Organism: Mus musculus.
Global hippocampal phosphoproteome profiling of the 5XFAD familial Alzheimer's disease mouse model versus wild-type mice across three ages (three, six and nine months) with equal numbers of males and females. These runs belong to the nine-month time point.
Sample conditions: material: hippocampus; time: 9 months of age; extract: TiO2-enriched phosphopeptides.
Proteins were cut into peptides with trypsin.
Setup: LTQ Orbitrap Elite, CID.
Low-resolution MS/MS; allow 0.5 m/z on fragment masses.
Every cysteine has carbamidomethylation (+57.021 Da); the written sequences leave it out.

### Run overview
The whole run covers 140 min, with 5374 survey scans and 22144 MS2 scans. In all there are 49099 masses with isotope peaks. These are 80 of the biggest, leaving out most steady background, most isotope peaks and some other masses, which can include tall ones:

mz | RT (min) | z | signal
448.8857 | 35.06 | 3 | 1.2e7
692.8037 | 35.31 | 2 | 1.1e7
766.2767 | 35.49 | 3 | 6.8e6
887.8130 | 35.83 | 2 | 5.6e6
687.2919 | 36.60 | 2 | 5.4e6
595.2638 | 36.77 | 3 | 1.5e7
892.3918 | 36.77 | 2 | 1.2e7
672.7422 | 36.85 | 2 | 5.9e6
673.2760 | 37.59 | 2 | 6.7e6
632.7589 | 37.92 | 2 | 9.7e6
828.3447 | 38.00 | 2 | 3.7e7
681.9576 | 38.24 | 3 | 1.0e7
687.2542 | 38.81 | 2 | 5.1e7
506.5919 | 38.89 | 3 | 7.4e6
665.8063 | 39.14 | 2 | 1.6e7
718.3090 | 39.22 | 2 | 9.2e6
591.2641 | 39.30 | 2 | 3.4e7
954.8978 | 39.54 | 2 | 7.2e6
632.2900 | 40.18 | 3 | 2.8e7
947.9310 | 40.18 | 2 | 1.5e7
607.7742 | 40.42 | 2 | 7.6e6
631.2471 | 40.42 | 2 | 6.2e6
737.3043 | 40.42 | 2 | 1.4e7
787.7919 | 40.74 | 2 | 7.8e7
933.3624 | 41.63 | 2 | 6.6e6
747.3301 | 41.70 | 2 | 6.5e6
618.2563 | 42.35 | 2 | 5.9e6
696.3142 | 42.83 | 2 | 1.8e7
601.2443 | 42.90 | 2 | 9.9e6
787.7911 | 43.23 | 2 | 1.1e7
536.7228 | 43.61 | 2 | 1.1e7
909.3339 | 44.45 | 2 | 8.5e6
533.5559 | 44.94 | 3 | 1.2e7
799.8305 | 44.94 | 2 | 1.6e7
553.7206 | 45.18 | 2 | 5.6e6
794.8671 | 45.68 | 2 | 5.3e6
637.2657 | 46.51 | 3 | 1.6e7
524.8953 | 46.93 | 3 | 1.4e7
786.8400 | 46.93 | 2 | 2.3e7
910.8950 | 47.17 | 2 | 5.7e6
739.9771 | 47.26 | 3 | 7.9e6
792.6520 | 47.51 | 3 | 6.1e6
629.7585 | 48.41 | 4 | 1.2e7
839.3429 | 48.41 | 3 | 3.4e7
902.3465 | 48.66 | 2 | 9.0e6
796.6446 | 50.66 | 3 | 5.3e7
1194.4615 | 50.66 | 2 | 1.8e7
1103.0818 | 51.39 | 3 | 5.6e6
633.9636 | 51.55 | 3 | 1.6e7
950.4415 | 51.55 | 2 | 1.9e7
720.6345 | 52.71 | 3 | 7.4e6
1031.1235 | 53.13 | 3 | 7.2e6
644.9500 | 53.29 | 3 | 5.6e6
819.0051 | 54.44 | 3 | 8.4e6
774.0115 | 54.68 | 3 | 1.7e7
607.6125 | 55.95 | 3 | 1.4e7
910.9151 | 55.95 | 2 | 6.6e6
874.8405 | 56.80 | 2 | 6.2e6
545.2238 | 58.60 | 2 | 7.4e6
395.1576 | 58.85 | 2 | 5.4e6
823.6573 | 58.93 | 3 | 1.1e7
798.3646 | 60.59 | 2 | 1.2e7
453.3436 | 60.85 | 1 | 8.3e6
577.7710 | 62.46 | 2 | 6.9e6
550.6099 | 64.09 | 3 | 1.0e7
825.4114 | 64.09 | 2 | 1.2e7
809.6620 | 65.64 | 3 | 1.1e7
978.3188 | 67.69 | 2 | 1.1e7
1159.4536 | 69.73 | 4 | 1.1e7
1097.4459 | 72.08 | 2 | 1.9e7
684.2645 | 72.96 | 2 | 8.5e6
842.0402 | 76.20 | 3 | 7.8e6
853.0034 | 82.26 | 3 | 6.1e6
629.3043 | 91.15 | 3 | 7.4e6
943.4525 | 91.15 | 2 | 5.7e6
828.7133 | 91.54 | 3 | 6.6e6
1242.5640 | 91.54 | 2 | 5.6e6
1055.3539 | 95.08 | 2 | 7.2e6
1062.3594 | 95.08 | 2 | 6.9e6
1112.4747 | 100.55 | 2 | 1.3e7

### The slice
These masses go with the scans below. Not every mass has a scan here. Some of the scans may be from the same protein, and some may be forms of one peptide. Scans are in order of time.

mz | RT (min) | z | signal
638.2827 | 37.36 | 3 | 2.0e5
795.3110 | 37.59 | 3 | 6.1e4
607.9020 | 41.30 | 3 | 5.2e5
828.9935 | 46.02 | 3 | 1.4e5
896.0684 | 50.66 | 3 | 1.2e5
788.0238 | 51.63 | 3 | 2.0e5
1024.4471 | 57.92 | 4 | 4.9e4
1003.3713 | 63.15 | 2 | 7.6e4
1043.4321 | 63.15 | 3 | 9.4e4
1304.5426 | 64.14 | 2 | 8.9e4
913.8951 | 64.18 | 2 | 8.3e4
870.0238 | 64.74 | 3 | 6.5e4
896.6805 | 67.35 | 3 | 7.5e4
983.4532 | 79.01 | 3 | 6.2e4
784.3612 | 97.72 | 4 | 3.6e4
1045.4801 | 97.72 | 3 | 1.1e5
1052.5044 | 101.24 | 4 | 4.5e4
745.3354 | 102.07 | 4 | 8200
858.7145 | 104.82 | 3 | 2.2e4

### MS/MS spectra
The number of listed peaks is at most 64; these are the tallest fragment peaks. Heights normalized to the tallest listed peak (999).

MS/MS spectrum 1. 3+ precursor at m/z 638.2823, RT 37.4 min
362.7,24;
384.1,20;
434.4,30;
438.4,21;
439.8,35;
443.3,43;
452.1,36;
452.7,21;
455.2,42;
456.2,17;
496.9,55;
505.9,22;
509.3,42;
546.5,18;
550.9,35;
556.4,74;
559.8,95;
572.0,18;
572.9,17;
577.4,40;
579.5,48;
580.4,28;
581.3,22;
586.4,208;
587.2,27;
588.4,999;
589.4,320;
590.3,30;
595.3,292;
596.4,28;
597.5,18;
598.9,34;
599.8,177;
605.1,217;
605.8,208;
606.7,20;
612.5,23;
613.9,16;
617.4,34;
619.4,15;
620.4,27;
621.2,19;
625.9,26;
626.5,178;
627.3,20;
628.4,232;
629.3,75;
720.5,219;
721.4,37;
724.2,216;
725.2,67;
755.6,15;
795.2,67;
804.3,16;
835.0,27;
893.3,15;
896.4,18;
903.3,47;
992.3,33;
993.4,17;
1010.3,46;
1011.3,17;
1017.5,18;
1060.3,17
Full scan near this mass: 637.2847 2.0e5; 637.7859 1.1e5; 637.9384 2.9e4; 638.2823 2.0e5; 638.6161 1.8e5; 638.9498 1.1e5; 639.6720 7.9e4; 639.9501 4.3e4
Identified fragments: 724.2: y6 | 795.2: y7 +A | 1010.3: y9 +NT | 588.4: b5 | 903.3: b8 +ESV | 452.1: b8 2+ | 509.3: b9 2+ +N | 559.8: b10 2+ +T | 595.3: b11 2+ +A | 586.4: b11-H2O 2+ | 835.0: b16-H3PO4 2+ | 589.4: b5 13C | 725.2: y6 13C
Best candidate: SREQSESVNTAPES(ph)PSK (0.80); or SREQSESVNTAPESPS(ph)K (0.15)
Too few site-determining ions to place the modification firmly.

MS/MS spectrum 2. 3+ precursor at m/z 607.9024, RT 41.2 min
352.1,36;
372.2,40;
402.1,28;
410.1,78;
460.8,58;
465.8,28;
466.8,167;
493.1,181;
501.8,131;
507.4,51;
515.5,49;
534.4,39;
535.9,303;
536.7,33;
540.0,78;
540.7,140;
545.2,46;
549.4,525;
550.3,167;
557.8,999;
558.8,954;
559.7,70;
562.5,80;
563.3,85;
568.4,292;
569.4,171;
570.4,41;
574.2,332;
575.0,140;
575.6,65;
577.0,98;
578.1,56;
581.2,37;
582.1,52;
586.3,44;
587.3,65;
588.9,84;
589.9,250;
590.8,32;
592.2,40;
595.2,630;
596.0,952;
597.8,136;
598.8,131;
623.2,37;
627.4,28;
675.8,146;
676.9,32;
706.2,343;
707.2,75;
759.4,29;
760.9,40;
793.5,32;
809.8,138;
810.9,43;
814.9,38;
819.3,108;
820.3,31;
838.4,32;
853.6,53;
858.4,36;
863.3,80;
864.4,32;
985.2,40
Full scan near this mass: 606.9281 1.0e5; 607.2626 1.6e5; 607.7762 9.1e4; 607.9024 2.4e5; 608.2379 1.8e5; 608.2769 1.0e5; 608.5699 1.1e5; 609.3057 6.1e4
Identified fragments: 577.0: y5 | 706.2: y6 +E | 819.3: y7 +I | 460.8: y8 2+ +T | 568.4: y10 2+ +NT | 493.1: b9-H2O 2+ | 574.2: b11-H3PO4 2+ | 707.2: y6 13C | 820.3: y7 13C
Best candidate: ESS(ph)DSTNTTIEDEDAK (0.30); or ESSDS(ph)TNTTIEDEDAK (0.30); or ES(ph)SDSTNTTIEDEDAK (0.25); or anything else (0.15)
Too few site-determining ions to place the modification firmly.

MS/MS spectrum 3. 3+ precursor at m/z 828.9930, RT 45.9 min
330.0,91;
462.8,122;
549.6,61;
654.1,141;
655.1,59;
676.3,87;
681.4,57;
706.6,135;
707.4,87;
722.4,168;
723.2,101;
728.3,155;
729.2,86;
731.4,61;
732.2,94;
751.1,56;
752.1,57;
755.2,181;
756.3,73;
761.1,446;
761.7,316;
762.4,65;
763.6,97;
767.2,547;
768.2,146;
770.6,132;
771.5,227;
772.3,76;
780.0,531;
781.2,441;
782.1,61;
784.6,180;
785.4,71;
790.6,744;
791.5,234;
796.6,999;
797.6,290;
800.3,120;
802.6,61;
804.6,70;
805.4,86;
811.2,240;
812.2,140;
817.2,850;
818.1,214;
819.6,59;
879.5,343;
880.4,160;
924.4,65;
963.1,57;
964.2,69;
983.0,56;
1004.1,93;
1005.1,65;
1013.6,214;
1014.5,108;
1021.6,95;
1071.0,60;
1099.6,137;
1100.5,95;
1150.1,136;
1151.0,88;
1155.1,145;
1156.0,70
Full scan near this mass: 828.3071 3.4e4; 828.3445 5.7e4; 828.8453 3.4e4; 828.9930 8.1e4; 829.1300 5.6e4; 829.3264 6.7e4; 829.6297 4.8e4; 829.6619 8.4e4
Identified fragments: 924.4: y8 | 462.8: y8 2+ | 722.4: y13 2+ | 751.1: y14 2+ +G | 879.5: y16 2+ +PC | 963.1: y17 2+ +S(ph) | 1013.6: y18 2+ +T | 676.3: y18 3+ | 1071.0: y19 2+ +D | 1099.6: y20 2+ +G | 1150.1: y21 2+ +T | 767.2: y21 3+ | 728.3: b7 | 732.2: b15-H3PO4 2+ | 796.6: p-H3PO4 3+ | 729.2: b7 13C
Best candidate: VSTGDTS(ph)PCGTEDSSPASPMHER (0.90); or VSTGDT(ph)SPCGTEDSSPASPMHER (0.05)
Too few site-determining ions to place the modification firmly.

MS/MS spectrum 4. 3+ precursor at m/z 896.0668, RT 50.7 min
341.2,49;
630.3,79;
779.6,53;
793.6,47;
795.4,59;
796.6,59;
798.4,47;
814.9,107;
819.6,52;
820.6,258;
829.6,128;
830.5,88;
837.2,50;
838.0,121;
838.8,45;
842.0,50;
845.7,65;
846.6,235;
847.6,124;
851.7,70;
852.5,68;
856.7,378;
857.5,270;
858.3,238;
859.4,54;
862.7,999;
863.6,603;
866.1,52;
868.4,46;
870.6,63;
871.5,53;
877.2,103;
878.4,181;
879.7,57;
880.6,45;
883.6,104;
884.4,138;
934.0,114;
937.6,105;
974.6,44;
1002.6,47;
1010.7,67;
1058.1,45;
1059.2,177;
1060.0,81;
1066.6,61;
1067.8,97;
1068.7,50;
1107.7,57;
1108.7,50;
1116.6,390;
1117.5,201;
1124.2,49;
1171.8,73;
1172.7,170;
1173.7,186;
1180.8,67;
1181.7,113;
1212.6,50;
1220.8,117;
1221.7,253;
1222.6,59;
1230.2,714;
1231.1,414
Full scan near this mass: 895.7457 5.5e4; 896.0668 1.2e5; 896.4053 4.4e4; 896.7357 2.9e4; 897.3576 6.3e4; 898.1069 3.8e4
Identified fragments: 630.3: y5 | 779.6: y13 2+ | 937.6: y16 2+ +SQT | 1059.2: y18 2+ +NE | 1116.6: y19 2+ +D | 1230.2: y21 2+ +NL | 820.6: y21 3+ | 341.2: b3 +IIN | 1124.2: y20-H3PO4 2+ | 795.4: b7-NH3 | 1067.8: y19-H3PO4 2+ or b19-H2O 2+ | 862.7: p-H3PO4 3+
Best candidate: IINLDNESQTTSSS(ph)NNEKPEQEK selected as M+1 (0.25); or IINLDNESQTTSS(ph)SNNEKPEQEK selected as M+1 (0.20); or IINLDNESQTTS(ph)SSNNEKPEQEK selected as M+1 (0.15); or IINLDNESQTT(ph)SSSNNEKPEQEK selected as M+1 (0.05); or anything else (0.35)
Too few site-determining ions to place the modification firmly.

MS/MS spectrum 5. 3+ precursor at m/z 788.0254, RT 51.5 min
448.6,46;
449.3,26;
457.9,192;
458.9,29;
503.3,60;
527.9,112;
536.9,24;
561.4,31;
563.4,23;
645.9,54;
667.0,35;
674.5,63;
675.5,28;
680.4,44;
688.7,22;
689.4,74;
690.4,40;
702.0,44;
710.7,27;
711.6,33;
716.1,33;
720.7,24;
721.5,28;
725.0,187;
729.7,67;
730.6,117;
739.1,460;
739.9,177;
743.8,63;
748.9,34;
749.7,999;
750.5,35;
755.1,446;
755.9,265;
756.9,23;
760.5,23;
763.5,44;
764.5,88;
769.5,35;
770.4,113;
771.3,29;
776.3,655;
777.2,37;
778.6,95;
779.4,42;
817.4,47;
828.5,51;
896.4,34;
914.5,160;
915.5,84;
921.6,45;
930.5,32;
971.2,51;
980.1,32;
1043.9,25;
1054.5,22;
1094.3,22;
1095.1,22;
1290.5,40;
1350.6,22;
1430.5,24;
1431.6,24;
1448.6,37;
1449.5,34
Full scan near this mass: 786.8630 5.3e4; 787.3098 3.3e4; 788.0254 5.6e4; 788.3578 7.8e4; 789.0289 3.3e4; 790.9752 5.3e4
Identified fragments: 503.3: y4 | 689.4: y6 +GE | 817.4: y7 +Q | 914.5: y8 +P | 457.9: y8 2+ | 1290.5: b12 | 645.9: b12 2+ | 1448.6: b14 +GT | 725.0: b14 2+ | 561.4: b11-H3PO4 2+ | 1350.6: b14-H3PO4 | 764.5: b15-H2O 2+ | 690.4: y6 13C | 915.5: y8 13C | 1449.5: b14 13C
Best candidate: LPAPQEDTAS(ph)EAGTPQGEVQTR (0.80); or LPAPQEDT(ph)ASEAGTPQGEVQTR (0.05)
Too few site-determining ions to place the modification firmly.

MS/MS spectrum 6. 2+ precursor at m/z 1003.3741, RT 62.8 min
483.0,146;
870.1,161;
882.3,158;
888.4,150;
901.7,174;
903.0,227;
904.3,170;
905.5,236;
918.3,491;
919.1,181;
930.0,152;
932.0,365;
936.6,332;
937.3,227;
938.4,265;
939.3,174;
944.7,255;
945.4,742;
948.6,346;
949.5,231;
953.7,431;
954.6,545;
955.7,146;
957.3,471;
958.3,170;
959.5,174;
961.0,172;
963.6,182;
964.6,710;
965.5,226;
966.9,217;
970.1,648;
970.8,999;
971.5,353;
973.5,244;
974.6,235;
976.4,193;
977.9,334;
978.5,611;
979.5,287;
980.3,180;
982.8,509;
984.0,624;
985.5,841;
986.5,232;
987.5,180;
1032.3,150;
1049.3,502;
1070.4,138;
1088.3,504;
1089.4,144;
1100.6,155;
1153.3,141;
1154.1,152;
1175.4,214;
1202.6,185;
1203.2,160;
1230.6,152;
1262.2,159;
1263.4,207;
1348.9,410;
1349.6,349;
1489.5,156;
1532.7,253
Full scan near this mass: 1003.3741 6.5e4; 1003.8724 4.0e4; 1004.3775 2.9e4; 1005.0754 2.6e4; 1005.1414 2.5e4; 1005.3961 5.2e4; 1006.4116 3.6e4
Identified fragments: 918.3: y9 | 1049.3: y10 +M | 1263.4: y12 +TI | 1489.5: y14 +PE | 957.3: b9 | 1088.3: b10 +M | 1175.4: b11 +S | 1532.7: b15 | 1032.3: y10-NH3 | 1070.4: b10-H2O | 954.6: p-H3PO4 2+ | 919.1: y9 13C | 958.3: b9 13C | 1089.4: b10 13C
Best candidate: DDGDNPETIMSSGNVNS(ph)SS (0.45); or DDGDNPETIMSS(ph)GNVNSSS (0.20); or DDGDNPETIMSSGNVNSS(ph)S (0.15); or anything else (0.20)
Too few site-determining ions to place the modification firmly.

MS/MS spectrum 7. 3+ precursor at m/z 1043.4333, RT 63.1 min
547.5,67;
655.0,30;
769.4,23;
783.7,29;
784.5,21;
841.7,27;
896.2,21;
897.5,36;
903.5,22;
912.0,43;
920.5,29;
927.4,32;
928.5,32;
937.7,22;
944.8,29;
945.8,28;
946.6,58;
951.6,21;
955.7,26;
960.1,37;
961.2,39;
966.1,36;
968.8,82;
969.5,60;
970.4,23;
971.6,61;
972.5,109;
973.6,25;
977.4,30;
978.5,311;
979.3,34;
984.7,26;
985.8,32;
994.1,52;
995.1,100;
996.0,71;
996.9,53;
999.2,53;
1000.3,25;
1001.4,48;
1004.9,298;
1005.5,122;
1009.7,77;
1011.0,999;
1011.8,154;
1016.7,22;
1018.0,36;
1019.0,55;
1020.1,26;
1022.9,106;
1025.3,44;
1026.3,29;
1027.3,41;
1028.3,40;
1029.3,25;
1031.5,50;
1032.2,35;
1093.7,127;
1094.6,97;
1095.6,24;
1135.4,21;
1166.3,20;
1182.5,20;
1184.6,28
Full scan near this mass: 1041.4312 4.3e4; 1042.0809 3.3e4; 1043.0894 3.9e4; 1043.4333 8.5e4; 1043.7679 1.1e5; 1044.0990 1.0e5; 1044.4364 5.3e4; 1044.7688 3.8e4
Identified fragments: 769.4: y7 | 897.5: y8 +Q | 1093.7: y10 +PV | 927.4: b8 | 978.5: y9-H2O | 969.5: b18-H3PO4 2+ | 1018.0: b19-H3PO4 2+ | 995.1: y19-H3PO4 2+ or b27 3+ | 1011.0: p-H3PO4 3+ | 1094.6: y10 13C
Best candidate: TPEEHGLYDGS(ph)T(ph)DEESGAPVQAAETLHK (0.20); or T(ph)PEEHGLYDGS(ph)TDEESGAPVQAAETLHK (0.20); or T(ph)PEEHGLYDGST(ph)DEESGAPVQAAETLHK (0.10); or TPEEHGLYDGS(ph)TDEES(ph)GAPVQAAETLHK (0.10); or anything else (0.40)
Too few site-determining ions to place the modification firmly.

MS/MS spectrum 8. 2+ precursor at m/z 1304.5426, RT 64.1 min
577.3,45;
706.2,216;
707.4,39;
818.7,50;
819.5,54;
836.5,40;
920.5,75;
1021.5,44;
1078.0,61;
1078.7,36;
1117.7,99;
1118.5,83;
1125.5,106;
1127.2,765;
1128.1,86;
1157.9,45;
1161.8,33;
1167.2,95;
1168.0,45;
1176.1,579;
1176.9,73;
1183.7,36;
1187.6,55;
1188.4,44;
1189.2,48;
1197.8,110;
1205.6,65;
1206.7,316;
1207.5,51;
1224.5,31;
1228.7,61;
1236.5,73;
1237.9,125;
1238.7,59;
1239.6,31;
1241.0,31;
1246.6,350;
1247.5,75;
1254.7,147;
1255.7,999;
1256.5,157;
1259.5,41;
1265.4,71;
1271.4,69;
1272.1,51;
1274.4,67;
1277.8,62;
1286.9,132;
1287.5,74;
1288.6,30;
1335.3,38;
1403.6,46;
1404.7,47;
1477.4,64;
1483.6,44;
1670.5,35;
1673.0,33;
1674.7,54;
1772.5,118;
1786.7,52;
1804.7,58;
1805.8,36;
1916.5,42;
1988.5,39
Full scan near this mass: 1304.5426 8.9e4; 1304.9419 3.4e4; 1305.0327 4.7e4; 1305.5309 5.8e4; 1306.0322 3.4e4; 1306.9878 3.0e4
Identified fragments: 577.3: y5 | 706.2: y6 +E | 819.5: y7 +I | 920.5: y8 +T | 1021.5: y9 +T | 1236.5: y11 +TN | 1403.6: y12 +S(ph) | 1772.5: y15 +S(ph)SD | 1176.1: y21 2+ | 707.4: b8 | 836.5: b9 +E | 1205.6: b12 +S(ph)SD | 1674.7: y15-H3PO4 | 1916.5: y17-H3PO4 | 1167.2: y21-H2O 2+ | 1187.6: b12-H2O | 1274.4: b13-H3PO4 | 1670.5: b16-H2O | 1804.7: b18-H3PO4 | 1127.2: y21-H3PO4 2+ or y20 2+ | 1255.7: p-H3PO4 2+ | 1188.4: b12-H2O 13C | 1404.7: y12 13C | 1805.8: b18-H3PO4 13C
Best candidate: GSLPPAALES(ph)SDS(ph)TNTTIEDEDAK (0.45); or GSLPPAALESS(ph)DS(ph)TNTTIEDEDAK (0.25); or GSLPPAALES(ph)S(ph)DSTNTTIEDEDAK (0.05); or GSLPPAALES(ph)SDST(ph)NTTIEDEDAK (0.05); or anything else (0.20)
Too few site-determining ions to place the modification firmly.

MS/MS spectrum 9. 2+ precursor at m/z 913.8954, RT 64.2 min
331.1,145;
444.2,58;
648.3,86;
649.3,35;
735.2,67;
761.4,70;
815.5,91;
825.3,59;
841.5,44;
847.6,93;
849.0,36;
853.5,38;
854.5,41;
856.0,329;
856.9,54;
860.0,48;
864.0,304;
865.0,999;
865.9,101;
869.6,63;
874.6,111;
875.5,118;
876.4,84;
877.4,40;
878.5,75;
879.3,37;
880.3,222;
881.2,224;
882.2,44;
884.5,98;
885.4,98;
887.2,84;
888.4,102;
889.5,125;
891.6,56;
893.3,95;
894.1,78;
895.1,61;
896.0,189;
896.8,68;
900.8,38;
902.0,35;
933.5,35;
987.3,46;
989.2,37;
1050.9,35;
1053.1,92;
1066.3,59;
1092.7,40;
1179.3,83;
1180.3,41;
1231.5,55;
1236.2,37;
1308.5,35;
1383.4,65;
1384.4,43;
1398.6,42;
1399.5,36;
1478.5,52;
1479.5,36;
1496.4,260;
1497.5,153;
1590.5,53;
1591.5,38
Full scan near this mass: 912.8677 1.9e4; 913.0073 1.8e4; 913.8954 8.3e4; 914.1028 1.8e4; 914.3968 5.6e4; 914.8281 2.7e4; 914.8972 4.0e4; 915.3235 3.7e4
Identified fragments: 331.1: y3 +PSK | 444.2: y4 +I | 648.3: y6 +GF | 761.4: y7 +I | 876.4: y8 +D | 1308.5: y12 | 1590.5: y14 +S(ph)D | 864.0: y15 2+ +H | 735.2: b6 | 1066.3: b9 +TDD | 1179.3: b10 +I | 1383.4: b12 +GF | 1496.4: b13 +I | 815.5: y15-H3PO4 2+ | 1398.6: b13-H3PO4 | 1478.5: b13-H2O | 865.0: p-H3PO4 2+ | 649.3: y6 13C | 877.4: y8 13C | 1180.3: b10 13C | 1384.4: b12 13C | 1399.5: b13-H3PO4 13C | 1497.5: b13 13C | 1591.5: y14 13C
Best candidate: VHS(ph)DSETDDIGFIPSK (0.70); or VHSDS(ph)ETDDIGFIPSK (0.30)
Too few site-determining ions to place the modification firmly.

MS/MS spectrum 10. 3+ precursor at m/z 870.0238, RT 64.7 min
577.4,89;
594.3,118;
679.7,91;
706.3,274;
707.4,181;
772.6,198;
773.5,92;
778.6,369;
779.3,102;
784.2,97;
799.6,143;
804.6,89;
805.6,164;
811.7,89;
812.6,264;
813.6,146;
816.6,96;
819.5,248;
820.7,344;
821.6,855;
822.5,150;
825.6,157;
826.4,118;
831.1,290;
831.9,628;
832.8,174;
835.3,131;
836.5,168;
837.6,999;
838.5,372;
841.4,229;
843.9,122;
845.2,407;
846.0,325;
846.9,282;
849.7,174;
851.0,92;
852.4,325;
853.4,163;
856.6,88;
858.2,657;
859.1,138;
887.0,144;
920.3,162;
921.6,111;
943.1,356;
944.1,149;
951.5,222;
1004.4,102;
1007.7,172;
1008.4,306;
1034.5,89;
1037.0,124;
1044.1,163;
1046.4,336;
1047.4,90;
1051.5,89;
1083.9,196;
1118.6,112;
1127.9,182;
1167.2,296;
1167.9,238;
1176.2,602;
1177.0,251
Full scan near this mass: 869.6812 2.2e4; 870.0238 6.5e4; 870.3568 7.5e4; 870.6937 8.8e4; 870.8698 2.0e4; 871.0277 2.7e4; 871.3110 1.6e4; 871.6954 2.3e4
Identified fragments: 577.4: y5 | 706.3: y6 +E | 819.5: y7 +I | 920.3: y8 +T | 887.0: y15 2+ | 951.5: y16 2+ +E | 1176.2: y21 2+ | 594.3: b7 | 836.5: b9 +LE | 845.2: b16 2+ | 943.1: b18-H2O 2+ | 837.6: p-H3PO4 3+
Best candidate: GSLPPAALES(ph)SDS(ph)TNTTIEDEDAK (0.20); or GSLPPAALESS(ph)DS(ph)TNTTIEDEDAK (0.15); or GSLPPAALES(ph)S(ph)DSTNTTIEDEDAK (0.15); or GSLPPAALES(ph)SDST(ph)NTTIEDEDAK (0.10); or anything else (0.40)
Too few site-determining ions to place the modification firmly.

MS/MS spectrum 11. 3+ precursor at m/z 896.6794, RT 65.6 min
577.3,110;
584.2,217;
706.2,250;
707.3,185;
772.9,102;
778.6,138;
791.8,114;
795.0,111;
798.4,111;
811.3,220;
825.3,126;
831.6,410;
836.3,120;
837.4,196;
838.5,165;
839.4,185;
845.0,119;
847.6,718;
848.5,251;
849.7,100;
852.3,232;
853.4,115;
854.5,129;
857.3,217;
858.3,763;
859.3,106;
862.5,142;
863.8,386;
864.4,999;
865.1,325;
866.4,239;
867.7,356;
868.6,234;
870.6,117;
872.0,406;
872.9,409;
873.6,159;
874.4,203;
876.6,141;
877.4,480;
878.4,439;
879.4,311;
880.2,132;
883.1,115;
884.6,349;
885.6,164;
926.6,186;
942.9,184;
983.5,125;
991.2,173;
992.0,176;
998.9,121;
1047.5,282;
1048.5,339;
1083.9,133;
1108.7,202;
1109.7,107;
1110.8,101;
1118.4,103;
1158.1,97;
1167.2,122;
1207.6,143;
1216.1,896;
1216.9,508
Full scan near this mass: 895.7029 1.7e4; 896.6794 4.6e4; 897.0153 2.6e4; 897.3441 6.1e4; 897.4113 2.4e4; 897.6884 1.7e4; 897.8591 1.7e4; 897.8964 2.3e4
Identified fragments: 577.3: y5 | 706.2: y6 +E | 991.2: y16 2+ | 1216.1: y21 2+ | 864.4: p-H3PO4 3+
Best candidate: GSLPPAALESS(ph)DS(ph)TNT(ph)TIEDEDAK (0.10); or GSLPPAALES(ph)SDS(ph)TNT(ph)TIEDEDAK (0.05); or GSLPPAALESS(ph)DS(ph)TNTT(ph)IEDEDAK (0.05); or GSLPPAALES(ph)SDS(ph)TNTT(ph)IEDEDAK (0.05); or anything else (0.75)
Too few site-determining ions to place the modification firmly.

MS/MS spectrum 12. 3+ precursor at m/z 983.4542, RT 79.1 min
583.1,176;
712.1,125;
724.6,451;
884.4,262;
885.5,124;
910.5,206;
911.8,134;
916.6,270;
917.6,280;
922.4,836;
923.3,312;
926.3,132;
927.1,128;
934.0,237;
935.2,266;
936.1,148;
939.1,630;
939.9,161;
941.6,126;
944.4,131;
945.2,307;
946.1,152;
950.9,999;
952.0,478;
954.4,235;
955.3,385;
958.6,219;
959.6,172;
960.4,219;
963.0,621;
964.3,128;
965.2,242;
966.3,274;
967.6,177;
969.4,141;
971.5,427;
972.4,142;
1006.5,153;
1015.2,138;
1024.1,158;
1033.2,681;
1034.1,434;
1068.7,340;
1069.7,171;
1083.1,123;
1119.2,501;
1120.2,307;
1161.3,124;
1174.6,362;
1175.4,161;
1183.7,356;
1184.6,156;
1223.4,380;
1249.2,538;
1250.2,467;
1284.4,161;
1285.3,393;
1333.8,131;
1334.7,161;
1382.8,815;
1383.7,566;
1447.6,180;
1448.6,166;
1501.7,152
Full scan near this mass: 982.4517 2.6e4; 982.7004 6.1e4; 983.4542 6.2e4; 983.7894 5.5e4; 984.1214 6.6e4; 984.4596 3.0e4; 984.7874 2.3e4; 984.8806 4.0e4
Identified fragments: 1447.6: y13 | 724.6: y13 2+ | 910.5: y17 2+ | 939.1: y18 2+ +G | 1033.2: y20 2+ +ST | 1068.7: y21 2+ +A | 1119.2: y22 2+ +T | 1183.7: y23 2+ +E | 1249.2: y24 2+ +M | 1284.4: y25 2+ +A | 1382.8: y27 2+ +PV | 922.4: y27 3+ | 884.4: b9 | 971.5: b10 +S | 1501.7: b16 | 583.1: b6 or y10 2+ | 950.9: p-H3PO4 3+ | 885.5: b9 13C | 972.4: b10 13C | 1448.6: y13 13C
Best candidate: SPPVAMETASTGMAAVPDALDHS(ph)PSSTLK (0.65); or SPPVAMETASTGMAAVPDALDHSPSS(ph)TLK (0.10); or SPPVAMETASTGMAAVPDALDHSPS(ph)STLK (0.10); or SPPVAMETASTGMAAVPDALDHSPSST(ph)LK (0.05)
Too few site-determining ions to place the modification firmly.

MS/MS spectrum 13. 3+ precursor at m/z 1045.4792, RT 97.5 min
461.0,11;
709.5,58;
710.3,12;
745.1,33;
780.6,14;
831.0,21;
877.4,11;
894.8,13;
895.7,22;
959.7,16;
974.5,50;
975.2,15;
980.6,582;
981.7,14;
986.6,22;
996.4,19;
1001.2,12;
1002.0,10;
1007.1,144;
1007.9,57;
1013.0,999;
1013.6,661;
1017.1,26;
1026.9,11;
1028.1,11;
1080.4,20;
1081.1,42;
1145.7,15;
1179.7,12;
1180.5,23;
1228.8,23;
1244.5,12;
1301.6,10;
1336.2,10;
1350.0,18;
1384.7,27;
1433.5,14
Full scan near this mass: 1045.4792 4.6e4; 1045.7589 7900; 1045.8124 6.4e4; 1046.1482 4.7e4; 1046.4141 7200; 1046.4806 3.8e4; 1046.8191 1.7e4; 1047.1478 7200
Identified fragments: 709.5: y12 2+ | 745.1: y13 2+ +A | 831.0: y15 2+ +TA | 1228.8: y23 2+ | 974.5: y8-NH3 | 1007.1: y19-H2O 2+ | 1180.5: b23-H3PO4 2+ | 1013.0: p-H3PO4 3+
Best candidate: RLS(ph)LES(ph)EGANEGATAAPELSALEEAFRR (0.90)

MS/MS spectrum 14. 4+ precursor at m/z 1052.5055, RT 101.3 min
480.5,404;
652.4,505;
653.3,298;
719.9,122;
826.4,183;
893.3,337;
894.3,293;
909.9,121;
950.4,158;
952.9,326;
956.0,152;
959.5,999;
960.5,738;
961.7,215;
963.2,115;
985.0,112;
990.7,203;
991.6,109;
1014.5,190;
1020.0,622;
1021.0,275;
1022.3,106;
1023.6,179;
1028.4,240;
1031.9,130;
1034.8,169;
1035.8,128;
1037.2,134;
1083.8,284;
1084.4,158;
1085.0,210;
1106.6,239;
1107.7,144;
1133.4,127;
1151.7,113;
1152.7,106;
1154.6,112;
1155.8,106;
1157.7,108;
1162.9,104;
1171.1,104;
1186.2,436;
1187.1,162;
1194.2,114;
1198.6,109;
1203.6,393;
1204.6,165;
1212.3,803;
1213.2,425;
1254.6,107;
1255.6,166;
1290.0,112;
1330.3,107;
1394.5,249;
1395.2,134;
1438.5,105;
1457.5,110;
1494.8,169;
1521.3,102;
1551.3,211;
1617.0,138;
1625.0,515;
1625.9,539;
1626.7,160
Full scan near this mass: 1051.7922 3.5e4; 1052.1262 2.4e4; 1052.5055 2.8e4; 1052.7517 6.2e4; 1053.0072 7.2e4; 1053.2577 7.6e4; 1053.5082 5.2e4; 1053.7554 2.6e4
Identified fragments: 652.4: y5 | 959.5: y8 +PPL | 480.5: y8 2+ | 1106.6: y9 +M(ox) | 893.3: y17 2+ | 1014.5: y19 2+ +EI | 826.4: b7 | 1084.4: b9 +EE | 1254.6: b11 +AV | 1212.3: b22 2+ | 1394.5: b26 2+ | 1494.8: b29 2+ +GSG | 1551.3: b30 2+ +L | 1625.0: b31 2+ +M(ox) | 956.0: b18-H3PO4 2+ | 1028.4: p-H3PO4 4+ | 960.5: y8 13C | 1107.7: y9 13C
Best candidate: SQQQKPEEEAVSSSQS(ph)PTATEIPGPLGSGLM(ox)PPLPFFNK (0.50); or SQQQKPEEEAVSS(ph)SQSPTATEIPGPLGSGLM(ox)PPLPFFNK (0.10); or SQQQKPEEEAVS(ph)SSQSPTATEIPGPLGSGLM(ox)PPLPFFNK (0.10); or SQQQKPEEEAVSSS(ph)QSPTATEIPGPLGSGLM(ox)PPLPFFNK (0.10); or anything else (0.20)
Too few site-determining ions to place the modification firmly.

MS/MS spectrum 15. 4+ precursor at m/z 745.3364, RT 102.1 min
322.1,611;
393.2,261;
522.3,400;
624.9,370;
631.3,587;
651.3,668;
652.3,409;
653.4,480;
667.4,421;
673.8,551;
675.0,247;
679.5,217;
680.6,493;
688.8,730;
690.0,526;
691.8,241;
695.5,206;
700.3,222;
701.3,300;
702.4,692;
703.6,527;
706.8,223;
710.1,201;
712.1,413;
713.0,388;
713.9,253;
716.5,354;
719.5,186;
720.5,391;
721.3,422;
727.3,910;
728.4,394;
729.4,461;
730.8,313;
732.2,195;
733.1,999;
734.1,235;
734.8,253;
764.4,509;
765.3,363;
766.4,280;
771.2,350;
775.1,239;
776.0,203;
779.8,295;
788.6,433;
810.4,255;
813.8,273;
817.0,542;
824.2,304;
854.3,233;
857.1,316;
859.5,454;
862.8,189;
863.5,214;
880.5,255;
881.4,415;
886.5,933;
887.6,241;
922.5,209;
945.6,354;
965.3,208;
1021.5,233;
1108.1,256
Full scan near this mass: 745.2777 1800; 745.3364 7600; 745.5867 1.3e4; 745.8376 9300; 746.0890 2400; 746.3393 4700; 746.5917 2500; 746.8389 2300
Identified fragments: 322.1: y2 +FR | 393.2: y3 +A | 522.3: y4 +E | 651.3: y5 +E | 764.4: y6 +L | 922.5: y8 +SA | 817.0: y16 2+ | 881.4: y17 2+ +E | 679.5: b5 | 673.8: b11 2+ | 824.2: b15 2+ | 859.5: b16 2+ +A | 1108.1: b21 2+ | 624.9: b11-H3PO4 2+ | 653.4: b12-H3PO4 2+ | 688.8: b13-H3PO4 2+ | 775.1: b15-H3PO4 2+ | 810.4: b16-H3PO4 2+ | 702.4: y13 2+ or b12 2+ | 788.6: y15 2+ or b14 2+ | 721.3: p-H3PO4 4+
Best candidate: RLS(ph)LES(ph)EGANEGATAAPELSALEEAFR (0.90)

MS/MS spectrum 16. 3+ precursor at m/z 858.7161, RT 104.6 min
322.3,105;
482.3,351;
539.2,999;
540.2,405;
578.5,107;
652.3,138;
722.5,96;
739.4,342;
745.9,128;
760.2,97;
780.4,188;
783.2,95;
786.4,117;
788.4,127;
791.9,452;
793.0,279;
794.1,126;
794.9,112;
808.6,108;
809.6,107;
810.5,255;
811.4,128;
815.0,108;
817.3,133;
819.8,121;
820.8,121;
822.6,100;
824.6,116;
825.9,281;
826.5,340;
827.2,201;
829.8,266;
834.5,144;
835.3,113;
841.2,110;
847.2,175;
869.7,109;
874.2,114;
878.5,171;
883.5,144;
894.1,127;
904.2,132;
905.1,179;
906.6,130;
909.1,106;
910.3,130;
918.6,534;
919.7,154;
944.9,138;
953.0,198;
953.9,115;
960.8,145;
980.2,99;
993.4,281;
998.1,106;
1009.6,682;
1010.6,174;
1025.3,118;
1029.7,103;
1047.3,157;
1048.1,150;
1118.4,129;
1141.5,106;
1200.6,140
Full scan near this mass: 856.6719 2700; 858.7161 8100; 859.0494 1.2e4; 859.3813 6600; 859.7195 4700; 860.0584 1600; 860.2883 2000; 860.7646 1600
Identified fragments: 322.3: y2 +FR | 482.3: y3 +C | 539.2: y4 +G | 652.3: y5 +L | 739.4: y6 +S | 810.5: y7 +A | 878.5: b8 | 993.4: b9 +D | 817.3: b15 2+ | 918.6: b17 2+ +MA | 1200.6: b22 2+ | 780.4: b8-H3PO4 | 869.7: b17-H3PO4 2+ | 1009.6: b19-H2O 2+ | 998.1: b20-H3PO4 2+ | 826.5: p-H3PO4 3+ | 540.2: y4 13C | 811.4: y7 13C
Best candidate: S(ph)LPSNGELDPDVLESMASLGCFR (0.45); or SLPS(ph)NGELDPDVLESMASLGCFR (0.40); or anything else (0.15)
Too few site-determining ions to place the modification firmly.

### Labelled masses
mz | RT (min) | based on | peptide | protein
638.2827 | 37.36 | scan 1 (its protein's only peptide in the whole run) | SREQSESVNTAPES(ph)PSK (site uncertain) | Brap (rests on one peptide)
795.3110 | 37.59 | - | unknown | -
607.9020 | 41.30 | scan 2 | ESS(ph)DSTNTTIEDEDAK (site uncertain) | Camk2b
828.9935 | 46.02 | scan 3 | VSTGDTS(ph)PCGTEDSSPASPMHER (site uncertain) | Uncharacterized protein KIAA0930 homolog (Q3UE31)
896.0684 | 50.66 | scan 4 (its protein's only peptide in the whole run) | IINLDNESQTTSSS(ph)NNEKPEQEK selected as M+1 (only a guess) | Wdr48, if the peptide is right (rests on one peptide)
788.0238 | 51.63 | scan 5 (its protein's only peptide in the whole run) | LPAPQEDTAS(ph)EAGTPQGEVQTR (site uncertain) | Raly (rests on one peptide)
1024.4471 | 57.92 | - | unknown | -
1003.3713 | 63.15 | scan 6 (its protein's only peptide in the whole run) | DDGDNPETIMSSGNVNS(ph)SS (site uncertain) | S1pr1 (rests on one peptide)
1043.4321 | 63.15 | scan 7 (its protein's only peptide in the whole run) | TPEEHGLYDGS(ph)T(ph)DEESGAPVQAAETLHK (only a guess) | Xrcc4, if the peptide is right (rests on one peptide)
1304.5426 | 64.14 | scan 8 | GSLPPAALES(ph)SDS(ph)TNTTIEDEDAK (site uncertain) | a variant or close relative of Camk2b
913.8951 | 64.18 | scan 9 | VHS(ph)DSETDDIGFIPSK (site uncertain) | Dlg4
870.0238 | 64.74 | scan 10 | GSLPPAALES(ph)SDS(ph)TNTTIEDEDAK (only a guess) | a variant or close relative of Camk2b, if the peptide is right
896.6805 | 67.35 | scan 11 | GSLPPAALESS(ph)DS(ph)TNT(ph)TIEDEDAK (only a guess) | a variant or close relative of Camk2b, if the peptide is right
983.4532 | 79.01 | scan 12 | SPPVAMETASTGMAAVPDALDHS(ph)PSSTLK (site uncertain) | Rtn1
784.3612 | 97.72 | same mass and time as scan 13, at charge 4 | RLS(ph)LES(ph)EGANEGATAAPELSALEEAFRR | Tppp
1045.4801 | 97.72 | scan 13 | RLS(ph)LES(ph)EGANEGATAAPELSALEEAFRR | Tppp
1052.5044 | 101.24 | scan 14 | SQQQKPEEEAVSSSQS(ph)PTATEIPGPLGSGLM(ox)PPLPFFNK (site uncertain) | Rtn1
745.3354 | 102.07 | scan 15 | RLS(ph)LES(ph)EGANEGATAAPELSALEEAFR | Tppp
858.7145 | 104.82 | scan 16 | S(ph)LPSNGELDPDVLESMASLGCFR (site uncertain) | Brsk1

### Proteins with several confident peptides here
- Scans 2 and 8: 2 peptides of Calcium/calmodulin-dependent protein kinase type II subunit beta (Camk2b, P28652) or of its close relatives. Scans 10 and 11 may belong here too.
- Scans 12 and 14: 2 peptides of Reticulon-1 (Rtn1, Q8K0T0). These scans cover residues 70-98 and 552-590 of its 780 residues.
- Scans 13 and 15: 2 peptides of Tubulin polymerization-promoting protein (Tppp, Q7TQD2). These scans cover residues 29-56 of its 218 residues.